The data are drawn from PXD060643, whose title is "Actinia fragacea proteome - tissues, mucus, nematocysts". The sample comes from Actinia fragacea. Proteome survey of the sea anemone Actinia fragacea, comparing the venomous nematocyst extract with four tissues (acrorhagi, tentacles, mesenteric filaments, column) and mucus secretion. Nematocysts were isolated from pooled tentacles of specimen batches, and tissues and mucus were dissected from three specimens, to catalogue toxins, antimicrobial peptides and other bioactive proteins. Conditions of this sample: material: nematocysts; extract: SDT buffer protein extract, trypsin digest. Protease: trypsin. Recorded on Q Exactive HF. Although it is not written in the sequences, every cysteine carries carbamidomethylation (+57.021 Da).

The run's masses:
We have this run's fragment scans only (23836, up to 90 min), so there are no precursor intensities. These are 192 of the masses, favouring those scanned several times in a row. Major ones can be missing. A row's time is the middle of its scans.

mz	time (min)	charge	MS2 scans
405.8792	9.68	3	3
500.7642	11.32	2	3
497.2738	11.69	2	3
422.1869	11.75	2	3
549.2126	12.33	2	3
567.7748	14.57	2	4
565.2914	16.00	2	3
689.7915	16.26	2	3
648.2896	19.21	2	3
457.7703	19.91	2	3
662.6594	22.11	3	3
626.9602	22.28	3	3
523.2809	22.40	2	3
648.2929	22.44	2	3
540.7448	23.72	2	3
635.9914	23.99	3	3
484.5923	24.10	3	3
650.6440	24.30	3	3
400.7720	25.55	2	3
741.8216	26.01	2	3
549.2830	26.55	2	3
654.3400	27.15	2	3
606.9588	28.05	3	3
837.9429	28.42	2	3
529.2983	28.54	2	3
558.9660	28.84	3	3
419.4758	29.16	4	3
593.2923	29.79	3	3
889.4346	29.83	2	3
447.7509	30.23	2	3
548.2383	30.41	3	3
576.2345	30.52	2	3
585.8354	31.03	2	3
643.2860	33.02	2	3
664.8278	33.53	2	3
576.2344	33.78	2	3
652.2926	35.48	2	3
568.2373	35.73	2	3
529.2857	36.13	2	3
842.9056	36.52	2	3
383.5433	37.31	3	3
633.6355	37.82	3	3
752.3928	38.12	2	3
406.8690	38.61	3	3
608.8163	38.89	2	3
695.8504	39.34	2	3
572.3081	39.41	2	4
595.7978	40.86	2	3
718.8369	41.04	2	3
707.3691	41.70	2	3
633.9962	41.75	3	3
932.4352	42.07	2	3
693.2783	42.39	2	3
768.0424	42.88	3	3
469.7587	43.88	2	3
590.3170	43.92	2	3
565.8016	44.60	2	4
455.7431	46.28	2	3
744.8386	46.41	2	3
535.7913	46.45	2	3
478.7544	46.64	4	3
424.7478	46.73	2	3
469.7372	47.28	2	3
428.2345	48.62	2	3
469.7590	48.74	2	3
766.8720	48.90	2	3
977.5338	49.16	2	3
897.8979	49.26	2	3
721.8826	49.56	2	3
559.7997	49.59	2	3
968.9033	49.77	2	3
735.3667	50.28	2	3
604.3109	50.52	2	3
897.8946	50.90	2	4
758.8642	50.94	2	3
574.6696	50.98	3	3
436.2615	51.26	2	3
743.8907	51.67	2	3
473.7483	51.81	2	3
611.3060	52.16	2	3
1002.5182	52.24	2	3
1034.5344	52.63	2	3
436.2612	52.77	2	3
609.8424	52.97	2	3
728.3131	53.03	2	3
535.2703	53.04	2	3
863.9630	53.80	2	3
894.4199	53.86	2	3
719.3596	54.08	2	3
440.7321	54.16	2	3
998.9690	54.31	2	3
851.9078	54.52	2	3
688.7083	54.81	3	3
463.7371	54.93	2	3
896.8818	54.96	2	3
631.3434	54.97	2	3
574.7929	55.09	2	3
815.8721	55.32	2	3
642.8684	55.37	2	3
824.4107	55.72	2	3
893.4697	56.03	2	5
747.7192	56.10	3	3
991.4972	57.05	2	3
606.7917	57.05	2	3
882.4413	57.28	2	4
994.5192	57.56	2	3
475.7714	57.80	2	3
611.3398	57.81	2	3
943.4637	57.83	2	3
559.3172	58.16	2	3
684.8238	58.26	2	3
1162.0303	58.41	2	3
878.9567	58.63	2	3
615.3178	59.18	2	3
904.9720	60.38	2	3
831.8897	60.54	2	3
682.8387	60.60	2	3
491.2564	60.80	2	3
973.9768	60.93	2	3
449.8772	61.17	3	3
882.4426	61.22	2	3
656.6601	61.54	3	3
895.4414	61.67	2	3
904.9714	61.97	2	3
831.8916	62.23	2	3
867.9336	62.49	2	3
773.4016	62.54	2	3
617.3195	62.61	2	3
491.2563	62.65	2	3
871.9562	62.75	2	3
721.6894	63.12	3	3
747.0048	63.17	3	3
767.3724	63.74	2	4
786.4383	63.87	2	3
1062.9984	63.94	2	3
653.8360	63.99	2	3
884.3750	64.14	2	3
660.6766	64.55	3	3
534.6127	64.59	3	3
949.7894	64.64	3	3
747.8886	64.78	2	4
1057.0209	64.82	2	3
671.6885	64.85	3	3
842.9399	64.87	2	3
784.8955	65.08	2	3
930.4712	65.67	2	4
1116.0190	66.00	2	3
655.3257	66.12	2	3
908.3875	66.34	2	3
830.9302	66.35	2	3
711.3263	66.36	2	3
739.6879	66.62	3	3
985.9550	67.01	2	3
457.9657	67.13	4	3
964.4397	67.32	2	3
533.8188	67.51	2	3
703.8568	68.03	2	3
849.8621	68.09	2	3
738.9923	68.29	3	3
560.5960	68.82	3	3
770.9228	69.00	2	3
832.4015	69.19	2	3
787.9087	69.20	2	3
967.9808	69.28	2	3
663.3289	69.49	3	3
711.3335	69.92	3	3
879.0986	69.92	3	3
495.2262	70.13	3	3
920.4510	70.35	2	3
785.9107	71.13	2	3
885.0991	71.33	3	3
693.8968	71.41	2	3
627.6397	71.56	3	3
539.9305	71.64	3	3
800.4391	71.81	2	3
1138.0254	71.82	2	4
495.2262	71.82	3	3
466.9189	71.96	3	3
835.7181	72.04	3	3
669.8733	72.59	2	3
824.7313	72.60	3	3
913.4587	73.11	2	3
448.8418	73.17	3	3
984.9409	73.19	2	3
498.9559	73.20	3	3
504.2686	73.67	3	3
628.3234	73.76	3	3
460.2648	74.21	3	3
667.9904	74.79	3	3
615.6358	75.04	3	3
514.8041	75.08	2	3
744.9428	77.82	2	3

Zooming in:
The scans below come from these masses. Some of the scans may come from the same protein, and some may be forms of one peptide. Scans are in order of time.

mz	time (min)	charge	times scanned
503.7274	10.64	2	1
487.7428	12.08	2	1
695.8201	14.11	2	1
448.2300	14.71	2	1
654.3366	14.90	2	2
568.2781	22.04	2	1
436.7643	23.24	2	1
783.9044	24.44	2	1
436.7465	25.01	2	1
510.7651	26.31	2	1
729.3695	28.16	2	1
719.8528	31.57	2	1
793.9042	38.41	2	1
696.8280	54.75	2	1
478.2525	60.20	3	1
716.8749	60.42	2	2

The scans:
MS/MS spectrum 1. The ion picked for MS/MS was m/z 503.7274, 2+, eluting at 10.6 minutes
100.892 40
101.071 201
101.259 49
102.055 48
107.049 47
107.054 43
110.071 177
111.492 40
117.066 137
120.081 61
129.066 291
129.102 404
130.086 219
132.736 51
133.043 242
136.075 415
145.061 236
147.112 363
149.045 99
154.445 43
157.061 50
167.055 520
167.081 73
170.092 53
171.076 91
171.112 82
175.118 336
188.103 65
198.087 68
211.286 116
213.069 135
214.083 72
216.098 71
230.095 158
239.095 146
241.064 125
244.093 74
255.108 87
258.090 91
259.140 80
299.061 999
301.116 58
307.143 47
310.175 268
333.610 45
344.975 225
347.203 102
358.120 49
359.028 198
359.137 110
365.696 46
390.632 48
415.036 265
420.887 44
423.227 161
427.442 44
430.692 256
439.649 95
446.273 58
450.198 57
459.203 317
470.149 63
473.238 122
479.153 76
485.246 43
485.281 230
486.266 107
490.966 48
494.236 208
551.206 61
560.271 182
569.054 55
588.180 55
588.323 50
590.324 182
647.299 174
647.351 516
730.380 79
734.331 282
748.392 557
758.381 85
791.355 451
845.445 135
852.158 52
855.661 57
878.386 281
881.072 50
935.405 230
ID: AGSGSSSYYK
Estimated probability: 99%
Protein: Major antigen-like (LOC116302485, A0A6P8ILG1, Actinia tenebrosa)
Matched peaks:
- 101.071: a2
- 129.066: b2
- 129.102: y1-H2O
- 130.086: y1-NH3
- 136.075: imm. Y
- 147.112: y1
- 188.103: a3
- 198.087: b3-H2O
- 216.098: b3
- 255.108: b4-H2O
- 310.175: y2
- 430.692: y8-H2O 2+
- 459.203: y9-H2O 2+
- 473.238: y3
- 560.271: y4
- 647.299: y5
- 734.331: y6
- 791.355: y7
- 878.386: y8
- 935.405: y9

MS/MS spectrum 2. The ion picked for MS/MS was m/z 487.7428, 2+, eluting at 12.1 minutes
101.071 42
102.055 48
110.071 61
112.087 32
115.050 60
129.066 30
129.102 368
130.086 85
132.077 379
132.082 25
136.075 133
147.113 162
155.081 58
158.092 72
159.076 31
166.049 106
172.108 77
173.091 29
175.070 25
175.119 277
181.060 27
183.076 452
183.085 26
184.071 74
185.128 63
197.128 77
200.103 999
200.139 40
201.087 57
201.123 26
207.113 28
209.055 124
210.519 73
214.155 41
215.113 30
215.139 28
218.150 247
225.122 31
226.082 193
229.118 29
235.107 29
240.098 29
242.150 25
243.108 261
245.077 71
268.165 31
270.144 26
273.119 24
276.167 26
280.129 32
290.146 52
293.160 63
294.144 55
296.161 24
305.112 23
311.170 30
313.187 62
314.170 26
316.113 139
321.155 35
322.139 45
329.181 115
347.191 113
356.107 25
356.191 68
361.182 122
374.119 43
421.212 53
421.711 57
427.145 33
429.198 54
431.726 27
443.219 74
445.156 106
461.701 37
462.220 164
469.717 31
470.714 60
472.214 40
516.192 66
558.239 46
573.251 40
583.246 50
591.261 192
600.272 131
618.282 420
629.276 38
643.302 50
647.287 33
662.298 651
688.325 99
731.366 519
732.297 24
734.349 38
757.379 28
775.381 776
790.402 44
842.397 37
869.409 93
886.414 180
ID: AQIAEDEAK
Estimated probability: 99%
Protein: Major antigen-like (LOC116302485, A0A6P8ILG1, Actinia tenebrosa)
Matched peaks:
- 101.071: imm. Q
- 102.055: imm. E
- 129.102: y1-H2O
- 130.086: y1-NH3
- 147.113: y1
- 172.108: a2
- 173.091: int(AE-CO)
- 183.076: b2-NH3
- 185.128: int(IA)
- 200.103: b2
- 200.139: y2-H2O
- 201.087: int(AE)
- 201.123: y2-NH3
- 214.155: int(QI-CO)
- 218.150: y2
- 242.150: int(QI)
- 245.077: int(ED)
- 296.161: b3-NH3
- 313.187: b3
- 314.170: int(IAE)
- 316.113: int(AED)
- 329.181: y3-H2O
- 347.191: y3
- 356.107: int(EDE-H2O)
- 374.119: int(EDE)
- 429.198: int(IAED)
- 443.219: y8-H2O 2+
- 445.156: int(AEDE)
- 462.220: y4
- 573.251: y5-H2O
- 591.261: y5
- 662.298: y6
- 775.381: y7
- 886.414: y8-NH3
Probably co-isolated: NQLEQADR/2 at m/z 487.24, with y1 175.119, b2 243.108, y2 290.146, b3 356.191, y3 361.182, y5 618.282, y6 731.366

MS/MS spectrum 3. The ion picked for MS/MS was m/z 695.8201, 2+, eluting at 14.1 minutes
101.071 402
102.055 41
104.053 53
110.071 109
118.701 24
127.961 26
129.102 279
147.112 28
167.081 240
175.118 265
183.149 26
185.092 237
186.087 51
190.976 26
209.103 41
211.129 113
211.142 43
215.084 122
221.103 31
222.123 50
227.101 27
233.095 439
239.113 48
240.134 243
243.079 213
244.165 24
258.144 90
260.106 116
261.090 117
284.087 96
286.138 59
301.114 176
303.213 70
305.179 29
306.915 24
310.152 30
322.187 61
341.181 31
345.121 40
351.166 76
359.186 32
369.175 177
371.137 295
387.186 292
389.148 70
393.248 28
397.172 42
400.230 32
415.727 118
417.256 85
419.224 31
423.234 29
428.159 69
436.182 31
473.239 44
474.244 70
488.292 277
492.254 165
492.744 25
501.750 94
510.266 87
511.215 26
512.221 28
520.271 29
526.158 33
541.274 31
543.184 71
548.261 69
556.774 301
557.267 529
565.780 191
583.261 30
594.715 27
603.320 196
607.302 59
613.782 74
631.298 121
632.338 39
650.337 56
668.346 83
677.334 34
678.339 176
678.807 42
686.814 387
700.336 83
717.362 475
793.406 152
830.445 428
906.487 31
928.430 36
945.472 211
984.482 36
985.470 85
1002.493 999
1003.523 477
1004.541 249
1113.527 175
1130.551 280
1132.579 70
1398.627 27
ID: EMQGDLNDANKR
Estimated probability: 99%
Protein: Major antigen-like (LOC116302485, A0A6P8ILG1, Actinia tenebrosa)
Matched peaks:
- 101.071: imm. Q
- 102.055: a1
- 104.053: imm. M
- 175.118: y1
- 186.087: int(QG)
- 233.095: a2
- 243.079: b2-H2O
- 260.106: int(MQ)
- 261.090: b2
- 286.138: int(GDL)
- 301.114: int(QGD)
- 303.213: y2
- 359.186: y6 2+
- 371.137: b3-H2O
- 389.148: b3
- 400.230: y3-NH3
- 415.727: y7 2+
- 417.256: y3
- 428.159: b4-H2O
- 473.239: y8 2+
- 488.292: y4
- 492.744: y9-H2O 2+
- 501.750: y9 2+
- 543.184: b5-H2O
- 556.774: y10-H2O 2+
- 557.267: y10-NH3 2+
- 565.780: y10 2+
- 603.320: y5
- 631.298: y11 2+
- 686.814: precursor-H2O 2+
- 700.336: y6-NH3
- 717.362: y6
- 830.445: y7
- 945.472: y8
- 984.482: y9-H2O
- 985.470: y9-NH3
- 1002.493: y9
- 1113.527: y10-NH3
- 1130.551: y10
Probably co-isolated: EKEPLVSSTNTGK/2 at m/z 695.36, with y1 147.112, b2 258.144, y3 305.179, b3 387.186, y4 419.224, y5 520.271, y6 607.302, y8 793.406, y9 906.487, y11 1132.579

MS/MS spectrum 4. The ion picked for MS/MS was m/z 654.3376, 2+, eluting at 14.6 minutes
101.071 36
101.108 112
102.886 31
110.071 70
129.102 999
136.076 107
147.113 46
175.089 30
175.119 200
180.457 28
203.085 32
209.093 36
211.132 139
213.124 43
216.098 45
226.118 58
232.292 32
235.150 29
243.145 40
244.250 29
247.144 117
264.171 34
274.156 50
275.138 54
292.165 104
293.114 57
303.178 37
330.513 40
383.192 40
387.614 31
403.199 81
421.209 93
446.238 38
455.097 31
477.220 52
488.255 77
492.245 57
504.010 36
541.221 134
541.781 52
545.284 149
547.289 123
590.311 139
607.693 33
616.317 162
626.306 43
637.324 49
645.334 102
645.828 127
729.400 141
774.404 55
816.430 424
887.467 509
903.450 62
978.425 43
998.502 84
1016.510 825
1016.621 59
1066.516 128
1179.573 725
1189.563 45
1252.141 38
ID: KYEASLQNAQR
Estimated probability: 99%
Protein: Major antigen-like (LOC116302485, A0A6P8ILG1, Actinia tenebrosa)
Matched peaks:
- 101.071: imm. Q
- 101.108: a1
- 136.076: imm. Y
- 175.119: y1
- 264.171: a2
- 274.156: b2-H2O
- 275.138: b2-NH3
- 292.165: b2
- 293.114: int(YE)
- 303.178: y2
- 403.199: b3-H2O
- 421.209: b3
- 488.255: y4
- 492.245: b4
- 616.317: y5
- 645.334: precursor-H2O 2+
- 645.828: precursor-NH3 2+
- 729.400: y6
- 816.430: y7
- 887.467: y8
- 998.502: y9-H2O
- 1016.510: y9
- 1179.573: y10

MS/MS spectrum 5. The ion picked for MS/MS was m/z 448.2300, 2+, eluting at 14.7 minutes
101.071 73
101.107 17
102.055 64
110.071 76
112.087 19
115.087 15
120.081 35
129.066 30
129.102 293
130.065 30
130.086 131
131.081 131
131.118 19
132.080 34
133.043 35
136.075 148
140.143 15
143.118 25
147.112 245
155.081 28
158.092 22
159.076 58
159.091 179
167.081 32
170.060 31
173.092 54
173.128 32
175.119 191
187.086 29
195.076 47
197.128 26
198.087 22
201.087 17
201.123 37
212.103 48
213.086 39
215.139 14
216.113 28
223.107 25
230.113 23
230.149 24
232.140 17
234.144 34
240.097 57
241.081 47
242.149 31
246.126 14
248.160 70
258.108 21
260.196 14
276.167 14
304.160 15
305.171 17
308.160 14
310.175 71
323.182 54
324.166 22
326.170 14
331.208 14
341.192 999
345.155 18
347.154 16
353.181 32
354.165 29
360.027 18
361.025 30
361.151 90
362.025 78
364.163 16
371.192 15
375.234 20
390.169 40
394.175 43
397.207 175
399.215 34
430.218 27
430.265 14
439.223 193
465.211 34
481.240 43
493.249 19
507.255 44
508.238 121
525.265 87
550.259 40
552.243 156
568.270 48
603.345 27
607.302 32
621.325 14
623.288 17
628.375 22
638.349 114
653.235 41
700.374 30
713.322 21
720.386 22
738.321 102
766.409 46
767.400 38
ID: QELQSYK
Estimated probability: 99%
Protein: Major antigen-like (LOC116302485, A0A6P8ILG1, Actinia tenebrosa)
Matched peaks:
- 101.071: a1
- 101.107: imm. K
- 102.055: imm. E
- 129.102: y1-H2O
- 130.086: y1-NH3
- 136.075: imm. Y
- 147.112: y1
- 230.113: a2
- 240.097: b2-H2O
- 241.081: b2-NH3
- 258.108: b2
- 310.175: y2
- 353.181: b3-H2O
- 354.165: b3-NH3
- 371.192: b3
- 397.207: y3
- 439.223: precursor-H2O 2+
- 481.240: b4-H2O
- 507.255: y4-H2O
- 508.238: y4-NH3
- 525.265: y4
- 568.270: b5-H2O
- 621.325: y5-NH3
- 638.349: y5

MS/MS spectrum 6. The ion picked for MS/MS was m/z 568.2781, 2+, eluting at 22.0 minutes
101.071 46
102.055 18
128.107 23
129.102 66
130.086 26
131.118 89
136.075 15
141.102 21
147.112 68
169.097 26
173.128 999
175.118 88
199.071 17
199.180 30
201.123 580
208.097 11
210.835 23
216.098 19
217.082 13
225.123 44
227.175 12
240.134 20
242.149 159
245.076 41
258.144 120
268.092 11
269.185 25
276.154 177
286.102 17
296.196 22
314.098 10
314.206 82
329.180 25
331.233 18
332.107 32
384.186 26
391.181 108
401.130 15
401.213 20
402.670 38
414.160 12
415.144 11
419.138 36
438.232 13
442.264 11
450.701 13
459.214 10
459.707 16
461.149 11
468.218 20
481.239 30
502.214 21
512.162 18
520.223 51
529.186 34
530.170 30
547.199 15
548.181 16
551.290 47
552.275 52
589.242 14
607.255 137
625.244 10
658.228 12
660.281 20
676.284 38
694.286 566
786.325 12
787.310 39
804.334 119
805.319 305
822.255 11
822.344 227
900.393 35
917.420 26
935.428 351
ID: SLLQSSEDEK
Estimated probability: 99%
Protein: Major antigen-like (LOC116302485, A0A6P8ILG1, Actinia tenebrosa)
Matched peaks:
- 101.071: imm. Q
- 102.055: imm. E
- 129.102: y1-H2O
- 130.086: y1-NH3
- 147.112: y1
- 173.128: a2
- 199.071: int(SE-H2O)
- 199.180: int(LL-CO)
- 201.123: b2
- 216.098: int(QS)
- 217.082: int(SE)
- 227.175: int(LL)
- 242.149: int(LQ)
- 245.076: int(ED)
- 258.144: y2-H2O
- 276.154: y2
- 296.196: b3-H2O
- 314.098: int(SED-H2O)
- 314.206: b3
- 329.180: int(LQS)
- 332.107: int(SED)
- 391.181: y3
- 402.670: y7-H2O 2+
- 419.138: int(SSED)
- 442.264: b4
- 459.214: y8-H2O 2+
- 459.707: y8-NH3 2+
- 461.149: int(SEDE)
- 468.218: y8 2+
- 502.214: y4-H2O
- 520.223: y4
- 589.242: y5-H2O
- 607.255: y5
- 694.286: y6
- 804.334: y7-H2O
- 805.319: y7-NH3
- 822.344: y7
- 917.420: y8-H2O
- 935.428: y8

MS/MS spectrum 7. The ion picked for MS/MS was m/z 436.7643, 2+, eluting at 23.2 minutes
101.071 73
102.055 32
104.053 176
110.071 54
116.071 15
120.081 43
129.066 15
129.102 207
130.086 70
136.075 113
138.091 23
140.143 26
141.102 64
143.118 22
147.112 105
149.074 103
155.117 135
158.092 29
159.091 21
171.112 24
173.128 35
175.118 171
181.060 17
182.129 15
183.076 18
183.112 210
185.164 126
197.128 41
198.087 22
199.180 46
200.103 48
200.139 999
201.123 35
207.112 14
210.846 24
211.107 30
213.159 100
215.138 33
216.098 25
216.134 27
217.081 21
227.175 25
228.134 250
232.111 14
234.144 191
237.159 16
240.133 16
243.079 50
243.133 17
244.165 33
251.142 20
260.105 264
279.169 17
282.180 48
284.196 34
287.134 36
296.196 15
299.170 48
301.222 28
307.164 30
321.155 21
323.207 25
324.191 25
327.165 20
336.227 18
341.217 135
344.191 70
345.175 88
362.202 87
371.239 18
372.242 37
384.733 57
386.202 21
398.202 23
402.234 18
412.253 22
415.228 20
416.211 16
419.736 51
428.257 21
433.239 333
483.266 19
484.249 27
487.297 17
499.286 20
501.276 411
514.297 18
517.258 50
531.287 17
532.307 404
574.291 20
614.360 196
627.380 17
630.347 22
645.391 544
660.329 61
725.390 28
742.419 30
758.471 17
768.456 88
ID: NLLVAQSK
Estimated probability: 99%
Protein: Major antigen-like (LOC116302485, A0A6P8ILG1, Actinia tenebrosa)
Matched peaks:
- 101.071: imm. Q
- 129.102: y1-H2O
- 130.086: y1-NH3
- 143.118: int(VA-CO)
- 147.112: y1
- 171.112: int(VA)
- 185.164: int(LV-CO)
- 198.087: int(QS-H2O)
- 199.180: int(LL-CO)
- 200.103: int(AQ)
- 200.139: a2
- 211.107: b2-NH3
- 213.159: int(LV)
- 216.098: int(QS)
- 216.134: y2-H2O
- 227.175: int(LL)
- 228.134: b2
- 234.144: y2
- 284.196: int(LVA)
- 287.134: int(AQS)
- 299.170: int(VAQ)
- 324.191: b3-NH3
- 341.217: b3
- 344.191: y3-H2O
- 345.175: y3-NH3
- 362.202: y3
- 386.202: int(VAQS)
- 412.253: int(LVAQ)
- 415.228: y4-H2O
- 416.211: y4-NH3
- 433.239: y4
- 514.297: y5-H2O
- 532.307: y5
- 627.380: y6-H2O
- 645.391: y6
- 758.471: y7

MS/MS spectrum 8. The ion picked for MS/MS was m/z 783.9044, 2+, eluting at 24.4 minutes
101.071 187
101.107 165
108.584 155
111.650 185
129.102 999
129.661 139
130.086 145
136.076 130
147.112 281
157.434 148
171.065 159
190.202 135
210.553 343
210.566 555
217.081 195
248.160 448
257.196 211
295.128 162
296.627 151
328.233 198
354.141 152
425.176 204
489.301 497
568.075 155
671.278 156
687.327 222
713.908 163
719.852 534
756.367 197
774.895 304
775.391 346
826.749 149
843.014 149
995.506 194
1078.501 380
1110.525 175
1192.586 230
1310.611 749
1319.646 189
ID: KKAEDDLYDLQTK
Estimated probability: 99%
Protein: Major antigen-like (LOC116302485, A0A6P8ILG1, Actinia tenebrosa)
Matched peaks:
- 101.071: imm. Q
- 101.107: a1
- 129.102: y1-H2O
- 130.086: y1-NH3
- 136.076: imm. Y
- 147.112: y1
- 248.160: y2
- 257.196: b2
- 328.233: b3
- 489.301: y4
- 687.327: b6
- 719.852: y12 2+
- 774.895: precursor-H2O 2+
- 775.391: precursor-NH3 2+
- 995.506: y8
- 1078.501: b9
- 1110.525: y9
- 1310.611: y11
- 1319.646: b11

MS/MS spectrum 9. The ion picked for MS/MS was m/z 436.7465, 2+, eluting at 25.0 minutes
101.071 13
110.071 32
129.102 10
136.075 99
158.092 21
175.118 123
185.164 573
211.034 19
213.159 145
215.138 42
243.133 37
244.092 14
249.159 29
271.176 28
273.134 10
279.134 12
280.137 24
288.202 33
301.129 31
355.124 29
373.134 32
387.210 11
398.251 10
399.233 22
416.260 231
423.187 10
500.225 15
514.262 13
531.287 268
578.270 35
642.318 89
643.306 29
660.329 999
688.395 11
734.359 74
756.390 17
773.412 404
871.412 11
ID: VLEDQLR
Estimated probability: 99%
Protein: Major antigen-like (LOC116302485, A0A6P8ILG1, Actinia tenebrosa)
Matched peaks:
- 101.071: imm. Q
- 158.092: y1-NH3
- 175.118: y1
- 185.164: a2
- 213.159: b2
- 215.138: int(LE-CO)
- 243.133: int(LE)
- 244.092: int(DQ)
- 271.176: y2-NH3
- 288.202: y2
- 355.124: int(EDQ-H2O)
- 373.134: int(EDQ)
- 387.210: y6 2+
- 398.251: y3-H2O
- 399.233: y3-NH3
- 416.260: y3
- 514.262: y4-NH3
- 531.287: y4
- 642.318: y5-H2O
- 643.306: y5-NH3
- 660.329: y5
- 756.390: y6-NH3
- 773.412: y6

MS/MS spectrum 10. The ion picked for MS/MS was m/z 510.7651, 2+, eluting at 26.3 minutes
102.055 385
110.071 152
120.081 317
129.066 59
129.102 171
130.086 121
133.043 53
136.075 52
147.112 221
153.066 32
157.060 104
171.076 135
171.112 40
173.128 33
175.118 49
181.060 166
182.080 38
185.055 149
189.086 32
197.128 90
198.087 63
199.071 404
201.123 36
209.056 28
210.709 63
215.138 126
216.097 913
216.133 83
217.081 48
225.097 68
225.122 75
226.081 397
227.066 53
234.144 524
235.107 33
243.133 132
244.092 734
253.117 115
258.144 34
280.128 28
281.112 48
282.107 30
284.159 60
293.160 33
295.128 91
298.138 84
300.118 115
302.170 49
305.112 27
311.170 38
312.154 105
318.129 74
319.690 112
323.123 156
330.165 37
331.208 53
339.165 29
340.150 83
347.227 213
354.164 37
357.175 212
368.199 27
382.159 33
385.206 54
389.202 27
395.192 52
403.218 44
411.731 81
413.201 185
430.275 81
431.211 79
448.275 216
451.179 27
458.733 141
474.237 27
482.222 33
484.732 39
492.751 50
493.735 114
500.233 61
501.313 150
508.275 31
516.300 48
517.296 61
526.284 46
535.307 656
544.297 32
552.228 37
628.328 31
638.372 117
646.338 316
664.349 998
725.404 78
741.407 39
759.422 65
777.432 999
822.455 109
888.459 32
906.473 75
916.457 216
ID: NELESTLSK
Estimated probability: 99%
Protein: Major antigen-like (LOC116302485, A0A6P8ILG1, Actinia tenebrosa)
Matched peaks:
- 102.055: imm. E
- 129.102: y1-H2O
- 130.086: y1-NH3
- 147.112: y1
- 171.076: int(ST-H2O)
- 173.128: int(LS-CO)
- 189.086: int(ST)
- 197.128: int(TL-H2O)
- 199.071: int(ES-H2O)
- 201.123: int(LS)
- 215.138: int(TL)
- 216.097: a2
- 216.133: y2-H2O
- 217.081: int(ES)
- 225.122: int(EL-H2O)
- 226.081: b2-H2O
- 227.066: b2-NH3
- 234.144: y2
- 243.133: int(EL)
- 244.092: b2
- 284.159: int(STL-H2O)
- 300.118: int(EST-H2O)
- 302.170: int(STL)
- 312.154: int(LES-H2O)
- 318.129: int(EST)
- 330.165: int(LES)
- 339.165: b3-H2O
- 340.150: b3-NH3
- 347.227: y3
- 357.175: b3
- 389.202: int(STLS)
- 431.211: int(LEST)
- 448.275: y4
- 517.296: y5-H2O
- 535.307: y5
- 646.338: y6-H2O
- 664.349: y6
- 759.422: y7-H2O
- 777.432: y7
- 888.459: y8-H2O
- 906.473: y8

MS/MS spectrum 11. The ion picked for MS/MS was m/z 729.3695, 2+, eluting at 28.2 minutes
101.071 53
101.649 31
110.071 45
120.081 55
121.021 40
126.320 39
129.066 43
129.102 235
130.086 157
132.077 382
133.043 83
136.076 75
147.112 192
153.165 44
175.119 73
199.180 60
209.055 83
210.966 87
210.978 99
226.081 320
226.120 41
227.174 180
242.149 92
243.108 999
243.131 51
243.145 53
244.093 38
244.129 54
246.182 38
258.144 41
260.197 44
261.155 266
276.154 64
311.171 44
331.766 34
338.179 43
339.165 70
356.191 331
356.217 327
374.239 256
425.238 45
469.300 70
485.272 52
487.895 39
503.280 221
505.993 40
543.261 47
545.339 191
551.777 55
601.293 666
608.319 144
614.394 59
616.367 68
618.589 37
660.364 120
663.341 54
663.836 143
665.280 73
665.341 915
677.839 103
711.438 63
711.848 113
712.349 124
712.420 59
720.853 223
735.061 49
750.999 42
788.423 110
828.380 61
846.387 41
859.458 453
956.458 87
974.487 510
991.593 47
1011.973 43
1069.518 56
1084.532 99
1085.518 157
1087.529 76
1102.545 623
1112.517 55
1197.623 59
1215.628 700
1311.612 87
ID: NQLQDAQDRLEK
Estimated probability: 99%
Protein: Major antigen-like (LOC116302485, A0A6P8ILG1, Actinia tenebrosa)
Matched peaks:
- 101.071: imm. Q
- 129.102: y1-H2O
- 130.086: y1-NH3
- 147.112: y1
- 226.081: b2-NH3
- 242.149: int(QL)
- 243.108: b2
- 243.131: int(LE)
- 244.093: int(QD)
- 258.144: y2-H2O
- 276.154: y2
- 338.179: b3-H2O
- 339.165: b3-NH3
- 356.191: b3
- 543.261: y9-NH3 2+
- 545.339: y4
- 551.777: y9 2+
- 608.319: y10 2+
- 660.364: y5
- 663.341: y11-H2O 2+
- 663.836: y11-NH3 2+
- 720.853: precursor-NH3 2+
- 788.423: y6
- 859.458: y7
- 974.487: y8
- 1084.532: y9-H2O
- 1085.518: y9-NH3
- 1102.545: y9
- 1197.623: y10-H2O
- 1215.628: y10

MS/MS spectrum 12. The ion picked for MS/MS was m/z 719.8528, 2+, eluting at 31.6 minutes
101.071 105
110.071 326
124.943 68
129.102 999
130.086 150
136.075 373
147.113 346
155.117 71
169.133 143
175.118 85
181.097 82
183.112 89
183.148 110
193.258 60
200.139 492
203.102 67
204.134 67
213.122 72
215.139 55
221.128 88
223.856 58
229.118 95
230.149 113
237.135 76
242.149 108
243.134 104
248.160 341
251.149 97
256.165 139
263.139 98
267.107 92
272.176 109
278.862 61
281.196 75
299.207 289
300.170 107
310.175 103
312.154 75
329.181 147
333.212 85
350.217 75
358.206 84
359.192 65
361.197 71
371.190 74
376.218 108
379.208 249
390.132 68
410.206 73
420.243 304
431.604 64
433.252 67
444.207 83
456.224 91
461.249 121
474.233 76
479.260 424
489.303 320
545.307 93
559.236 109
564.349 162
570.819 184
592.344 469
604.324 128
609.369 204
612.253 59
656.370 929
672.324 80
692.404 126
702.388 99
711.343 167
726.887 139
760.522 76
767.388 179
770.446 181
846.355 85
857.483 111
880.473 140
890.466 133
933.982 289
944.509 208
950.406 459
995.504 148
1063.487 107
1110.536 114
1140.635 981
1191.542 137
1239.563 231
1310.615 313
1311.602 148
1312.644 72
Relative to scan 8, the neutral mass is about 128.10 Da lighter. Recurring here: that scan's y1, y2, y4, y8, y9 and y11. Shifted by that mass: scan 8's b6 to 559.236 (b5 here), b9 to 950.406 (b8 here), b11 to 1191.542 (b10 here).
ID: KAEDDLYDLQTK
Estimated probability: 90%
Protein: Major antigen-like (LOC116302485, A0A6P8ILG1, Actinia tenebrosa)
Matched peaks:
- 101.071: imm. Q
- 129.102: y1-H2O
- 130.086: y1-NH3
- 136.075: imm. Y
- 147.113: y1
- 183.112: b2-NH3
- 200.139: b2
- 230.149: y2-H2O
- 248.160: y2
- 312.154: b3-NH3
- 329.181: b3
- 358.206: y3-H2O
- 359.192: y3-NH3
- 376.218: y3
- 444.207: b4
- 489.303: y4
- 559.236: b5
- 604.324: y5
- 672.324: b6
- 711.343: precursor-NH3 2+
- 767.388: y6
- 880.473: y7
- 950.406: b8
- 995.504: y8
- 1063.487: b9
- 1110.536: y9
- 1191.542: b10
- 1239.563: y10
- 1310.615: y11

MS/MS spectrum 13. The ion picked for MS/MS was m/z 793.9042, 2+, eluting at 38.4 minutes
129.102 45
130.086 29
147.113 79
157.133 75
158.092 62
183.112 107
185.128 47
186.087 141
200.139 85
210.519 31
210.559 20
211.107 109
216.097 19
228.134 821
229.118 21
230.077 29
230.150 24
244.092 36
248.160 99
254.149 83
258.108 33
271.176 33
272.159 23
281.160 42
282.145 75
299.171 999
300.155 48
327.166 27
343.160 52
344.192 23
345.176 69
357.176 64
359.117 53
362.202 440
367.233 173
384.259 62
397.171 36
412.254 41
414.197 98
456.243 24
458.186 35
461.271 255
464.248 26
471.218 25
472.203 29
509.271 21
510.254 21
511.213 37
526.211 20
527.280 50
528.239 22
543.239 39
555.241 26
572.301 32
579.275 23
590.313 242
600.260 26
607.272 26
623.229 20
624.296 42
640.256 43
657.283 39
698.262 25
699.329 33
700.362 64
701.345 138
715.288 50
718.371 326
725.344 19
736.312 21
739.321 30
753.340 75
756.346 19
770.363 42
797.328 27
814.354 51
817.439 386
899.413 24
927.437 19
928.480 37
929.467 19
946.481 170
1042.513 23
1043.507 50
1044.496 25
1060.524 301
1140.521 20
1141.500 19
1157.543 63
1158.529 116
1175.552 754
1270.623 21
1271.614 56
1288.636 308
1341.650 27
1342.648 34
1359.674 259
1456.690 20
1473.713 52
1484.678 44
ID: INALDNEVQEVNTK
Estimated probability: 99%
Protein: Major antigen-like (LOC116302485, A0A6P8ILG1, Actinia tenebrosa)
Matched peaks:
- 129.102: y1-H2O
- 130.086: y1-NH3
- 147.113: y1
- 157.133: int(AL-CO)
- 158.092: int(NA-CO)
- 185.128: int(AL)
- 186.087: int(NA)
- 200.139: a2
- 211.107: b2-NH3
- 216.097: int(NT)
- 228.134: b2
- 229.118: int(LD)
- 230.077: int(DN)
- 230.150: y2-H2O
- 244.092: int(NE)
- 248.160: y2
- 258.108: int(QE)
- 271.176: a3
- 281.160: b3-H2O
- 282.145: b3-NH3
- 299.171: b3
- 300.155: int(ALD)
- 343.160: int(LDN)
- 344.192: y3-H2O
- 345.176: y3-NH3
- 357.176: int(EVQ)
- 359.117: int(DNE)
- 362.202: y3
- 384.259: a4
- 412.254: b4
- 414.197: int(NALD)
- 456.243: int(VQEV)
- 458.186: int(DNEV)
- 461.271: y4
- 471.218: int(NEVQ)
- 472.203: int(LDNE)
- 509.271: b5-H2O
- 510.254: b5-NH3
- 527.280: b5
- 572.301: y5-H2O
- 579.275: y10-H2O 2+
- 590.313: y5
- 624.296: b6-NH3
- 700.362: y6-H2O
- 701.345: y6-NH3
- 718.371: y6
- 753.340: b7-NH3
- 770.363: b7
- 817.439: y7
- 928.480: y8-H2O
- 946.481: y8
- 1042.513: y9-H2O
- 1043.507: y9-NH3
- 1060.524: y9
- 1157.543: y10-H2O
- 1158.529: y10-NH3
- 1175.552: y10
- 1270.623: y11-H2O
- 1271.614: y11-NH3
- 1288.636: y11
- 1341.650: y12-H2O
- 1342.648: y12-NH3
- 1359.674: y12
- 1456.690: y13-NH3
- 1473.713: y13

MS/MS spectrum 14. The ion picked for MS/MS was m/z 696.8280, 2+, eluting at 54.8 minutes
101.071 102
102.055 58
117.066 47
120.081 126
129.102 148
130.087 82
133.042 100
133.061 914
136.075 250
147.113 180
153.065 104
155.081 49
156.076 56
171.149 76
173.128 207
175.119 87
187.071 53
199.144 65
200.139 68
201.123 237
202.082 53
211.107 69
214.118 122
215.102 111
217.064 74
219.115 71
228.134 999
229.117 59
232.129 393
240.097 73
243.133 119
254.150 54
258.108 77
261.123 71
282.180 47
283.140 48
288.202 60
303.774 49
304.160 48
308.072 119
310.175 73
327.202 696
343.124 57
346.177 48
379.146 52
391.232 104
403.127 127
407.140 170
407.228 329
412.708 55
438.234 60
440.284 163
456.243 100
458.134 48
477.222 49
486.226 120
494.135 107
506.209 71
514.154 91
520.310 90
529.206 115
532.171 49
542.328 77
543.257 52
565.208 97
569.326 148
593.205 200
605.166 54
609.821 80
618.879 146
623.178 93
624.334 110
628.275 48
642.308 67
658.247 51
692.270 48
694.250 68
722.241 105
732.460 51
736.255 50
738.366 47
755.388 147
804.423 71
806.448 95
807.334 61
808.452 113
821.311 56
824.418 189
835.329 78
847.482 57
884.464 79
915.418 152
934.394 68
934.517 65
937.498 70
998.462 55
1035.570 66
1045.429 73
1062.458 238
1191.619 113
ID: INVLEGECM[+15.9949]VVN
Estimated probability: 99%
Protein: Major antigen-like (LOC116302485, A0A6P8ILG1, Actinia tenebrosa)
Matched peaks:
- 102.055: imm. E
- 133.042: imm. C(cam)
- 133.061: y1
- 200.139: a2
- 211.107: b2-NH3
- 214.118: y2-H2O
- 215.102: y2-NH3
- 228.134: b2
- 232.129: y2
- 310.175: b3-NH3
- 327.202: b3
- 346.177: int(M[+15.9949]VV)
- 407.140: int(CM[+15.9949]V)
- 440.284: b4
- 456.243: int(NVLE)
- 494.135: int(GECM[+15.9949])
- 506.209: int(CM[+15.9949]VV)
- 569.326: b5
- 738.366: b7-NH3
- 755.388: b7
- 915.418: b8
- 998.462: b9-CH4SO
- 1045.429: b9-NH3
- 1062.458: b9

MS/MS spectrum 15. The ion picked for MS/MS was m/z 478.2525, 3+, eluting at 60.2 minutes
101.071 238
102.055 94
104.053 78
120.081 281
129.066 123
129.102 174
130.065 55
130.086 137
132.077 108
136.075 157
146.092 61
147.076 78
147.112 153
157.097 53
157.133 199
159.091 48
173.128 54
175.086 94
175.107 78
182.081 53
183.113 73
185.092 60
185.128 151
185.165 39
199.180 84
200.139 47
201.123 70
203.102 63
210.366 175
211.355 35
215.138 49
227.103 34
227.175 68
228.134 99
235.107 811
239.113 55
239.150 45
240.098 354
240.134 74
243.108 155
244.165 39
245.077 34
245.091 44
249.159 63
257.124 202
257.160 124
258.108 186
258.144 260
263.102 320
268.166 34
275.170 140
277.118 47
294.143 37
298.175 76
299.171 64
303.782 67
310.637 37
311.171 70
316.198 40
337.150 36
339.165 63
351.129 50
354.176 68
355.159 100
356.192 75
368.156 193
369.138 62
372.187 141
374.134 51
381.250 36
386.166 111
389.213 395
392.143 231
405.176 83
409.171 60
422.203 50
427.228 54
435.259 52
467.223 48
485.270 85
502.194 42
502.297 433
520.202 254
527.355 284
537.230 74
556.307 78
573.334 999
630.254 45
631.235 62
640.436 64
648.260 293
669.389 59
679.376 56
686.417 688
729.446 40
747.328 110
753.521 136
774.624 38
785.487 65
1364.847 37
ID: DFEQQVLALNQK
Estimated probability: 99%
Protein: Major antigen-like (LOC116302485, A0A6P8ILG1, Actinia tenebrosa)
Matched peaks:
- 101.071: imm. Q
- 102.055: imm. E
- 120.081: imm. F
- 129.102: y1-H2O
- 130.086: y1-NH3
- 147.112: y1
- 157.133: int(LA-CO)
- 185.128: int(LA)
- 200.139: int(QV-CO)
- 228.134: int(QV)
- 235.107: a2
- 240.098: int(EQ-H2O)
- 243.108: int(NQ)
- 245.091: b2-H2O
- 257.124: int(QQ)
- 257.160: y2-H2O
- 258.108: int(EQ)
- 258.144: y2-NH3
- 263.102: b2
- 275.170: y2
- 277.118: int(FE)
- 299.171: int(ALN)
- 356.192: int(QQV)
- 368.156: int(EQQ-H2O)
- 372.187: y3-NH3
- 374.134: b3-H2O
- 386.166: int(EQQ)
- 389.213: y3
- 392.143: b3
- 405.176: int(FEQ)
- 427.228: int(ALNQ)
- 485.270: y4-NH3
- 502.194: b4-H2O
- 502.297: y4
- 520.202: b4
- 556.307: y5-NH3
- 573.334: y5
- 630.254: b5-H2O
- 631.235: b5-NH3
- 648.260: b5
- 669.389: y6-NH3
- 686.417: y6
- 747.328: b6
- 785.487: y7

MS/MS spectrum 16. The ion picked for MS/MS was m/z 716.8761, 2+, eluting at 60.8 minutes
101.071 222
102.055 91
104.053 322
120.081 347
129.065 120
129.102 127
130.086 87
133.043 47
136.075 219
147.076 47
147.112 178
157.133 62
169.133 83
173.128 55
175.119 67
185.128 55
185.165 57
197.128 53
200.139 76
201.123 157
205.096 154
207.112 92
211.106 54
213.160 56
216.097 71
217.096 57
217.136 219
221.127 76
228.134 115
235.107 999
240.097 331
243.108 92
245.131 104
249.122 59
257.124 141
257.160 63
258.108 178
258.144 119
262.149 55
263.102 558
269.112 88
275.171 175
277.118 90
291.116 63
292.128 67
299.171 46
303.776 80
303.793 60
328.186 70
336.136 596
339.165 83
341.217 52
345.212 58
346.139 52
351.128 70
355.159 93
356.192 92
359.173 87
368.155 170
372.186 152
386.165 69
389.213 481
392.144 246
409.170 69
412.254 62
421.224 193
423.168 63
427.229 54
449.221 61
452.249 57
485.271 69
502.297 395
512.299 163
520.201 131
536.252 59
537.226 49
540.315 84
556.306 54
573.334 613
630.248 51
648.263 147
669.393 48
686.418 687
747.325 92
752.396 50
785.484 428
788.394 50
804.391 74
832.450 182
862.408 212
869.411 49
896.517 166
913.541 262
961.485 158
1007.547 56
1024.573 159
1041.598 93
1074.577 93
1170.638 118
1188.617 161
Same neutral mass as scan 15, in a different charge state. The peaks in common include scan 15's b6, y1, y2, y3, y4, y5, y6 and y7.
ID: DFEQQVLALNQK
Estimated probability: 99%
Protein: Major antigen-like (LOC116302485, A0A6P8ILG1, Actinia tenebrosa)
Matched peaks:
- 101.071: imm. Q
- 102.055: imm. E
- 120.081: imm. F
- 129.102: y1-H2O
- 130.086: y1-NH3
- 147.112: y1
- 157.133: int(LA-CO)
- 185.128: int(LA)
- 185.165: int(VL-CO)
- 200.139: int(QV-CO)
- 213.160: int(VL)
- 228.134: int(QV)
- 235.107: a2
- 240.097: int(EQ-H2O)
- 243.108: int(NQ)
- 249.122: int(FE-CO)
- 257.124: int(QQ)
- 257.160: y2-H2O
- 258.108: int(EQ)
- 258.144: y2-NH3
- 263.102: b2
- 275.171: y2
- 277.118: int(FE)
- 299.171: int(ALN)
- 341.217: int(QVL)
- 356.192: int(QQV)
- 368.155: int(EQQ-H2O)
- 372.186: y3-NH3
- 386.165: int(EQQ)
- 389.213: y3
- 392.144: b3
- 412.254: int(QVLA)
- 427.229: int(ALNQ)
- 485.271: y4-NH3
- 502.297: y4
- 520.201: b4
- 556.306: y5-NH3
- 573.334: y5
- 630.248: b5-H2O
- 648.263: b5
- 669.393: y6-NH3
- 686.418: y6
- 747.325: b6
- 785.484: y7
- 896.517: y8-NH3
- 913.541: y8
- 1024.573: y9-NH3
- 1041.598: y9
- 1170.638: y10

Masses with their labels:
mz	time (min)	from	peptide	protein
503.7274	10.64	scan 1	AGSGSSSYYK	Major antigen-like (A0A6P8ILG1)
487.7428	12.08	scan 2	AQIAEDEAK	Major antigen-like (A0A6P8ILG1)
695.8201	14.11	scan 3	EMQGDLNDANKR	Major antigen-like (A0A6P8ILG1)
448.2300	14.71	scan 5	QELQSYK	Major antigen-like (A0A6P8ILG1)
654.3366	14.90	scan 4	KYEASLQNAQR	Major antigen-like (A0A6P8ILG1)
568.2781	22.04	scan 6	SLLQSSEDEK	Major antigen-like (A0A6P8ILG1)
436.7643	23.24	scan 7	NLLVAQSK	Major antigen-like (A0A6P8ILG1)
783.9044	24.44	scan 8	KKAEDDLYDLQTK	Major antigen-like (A0A6P8ILG1)
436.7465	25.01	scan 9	VLEDQLR	Major antigen-like (A0A6P8ILG1)
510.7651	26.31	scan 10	NELESTLSK	Major antigen-like (A0A6P8ILG1)
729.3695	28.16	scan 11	NQLQDAQDRLEK	Major antigen-like (A0A6P8ILG1)
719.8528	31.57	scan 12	KAEDDLYDLQTK	Major antigen-like (A0A6P8ILG1)
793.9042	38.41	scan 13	INALDNEVQEVNTK	Major antigen-like (A0A6P8ILG1)
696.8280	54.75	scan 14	INVLEGECM[+15.9949]VVN	Major antigen-like (A0A6P8ILG1)
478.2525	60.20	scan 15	DFEQQVLALNQK	Major antigen-like (A0A6P8ILG1)
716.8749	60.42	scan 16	DFEQQVLALNQK	Major antigen-like (A0A6P8ILG1)

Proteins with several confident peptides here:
- Scans 1, 2, 3, 4, 5, 6, 7, 8, 9, 10, 11, 12, 13, 14, 15 and 16: 15 peptides of Major antigen-like (LOC116302485, A0A6P8ILG1, Actinia tenebrosa). These scans cover residues 24-33, 103-109, 252-262, 593-606, 616-636, 672-683, 773-782, 810-821, 914-921, 937-949, 1179-1187, 1249-1255 and 1333-1344 of its 2835 residues.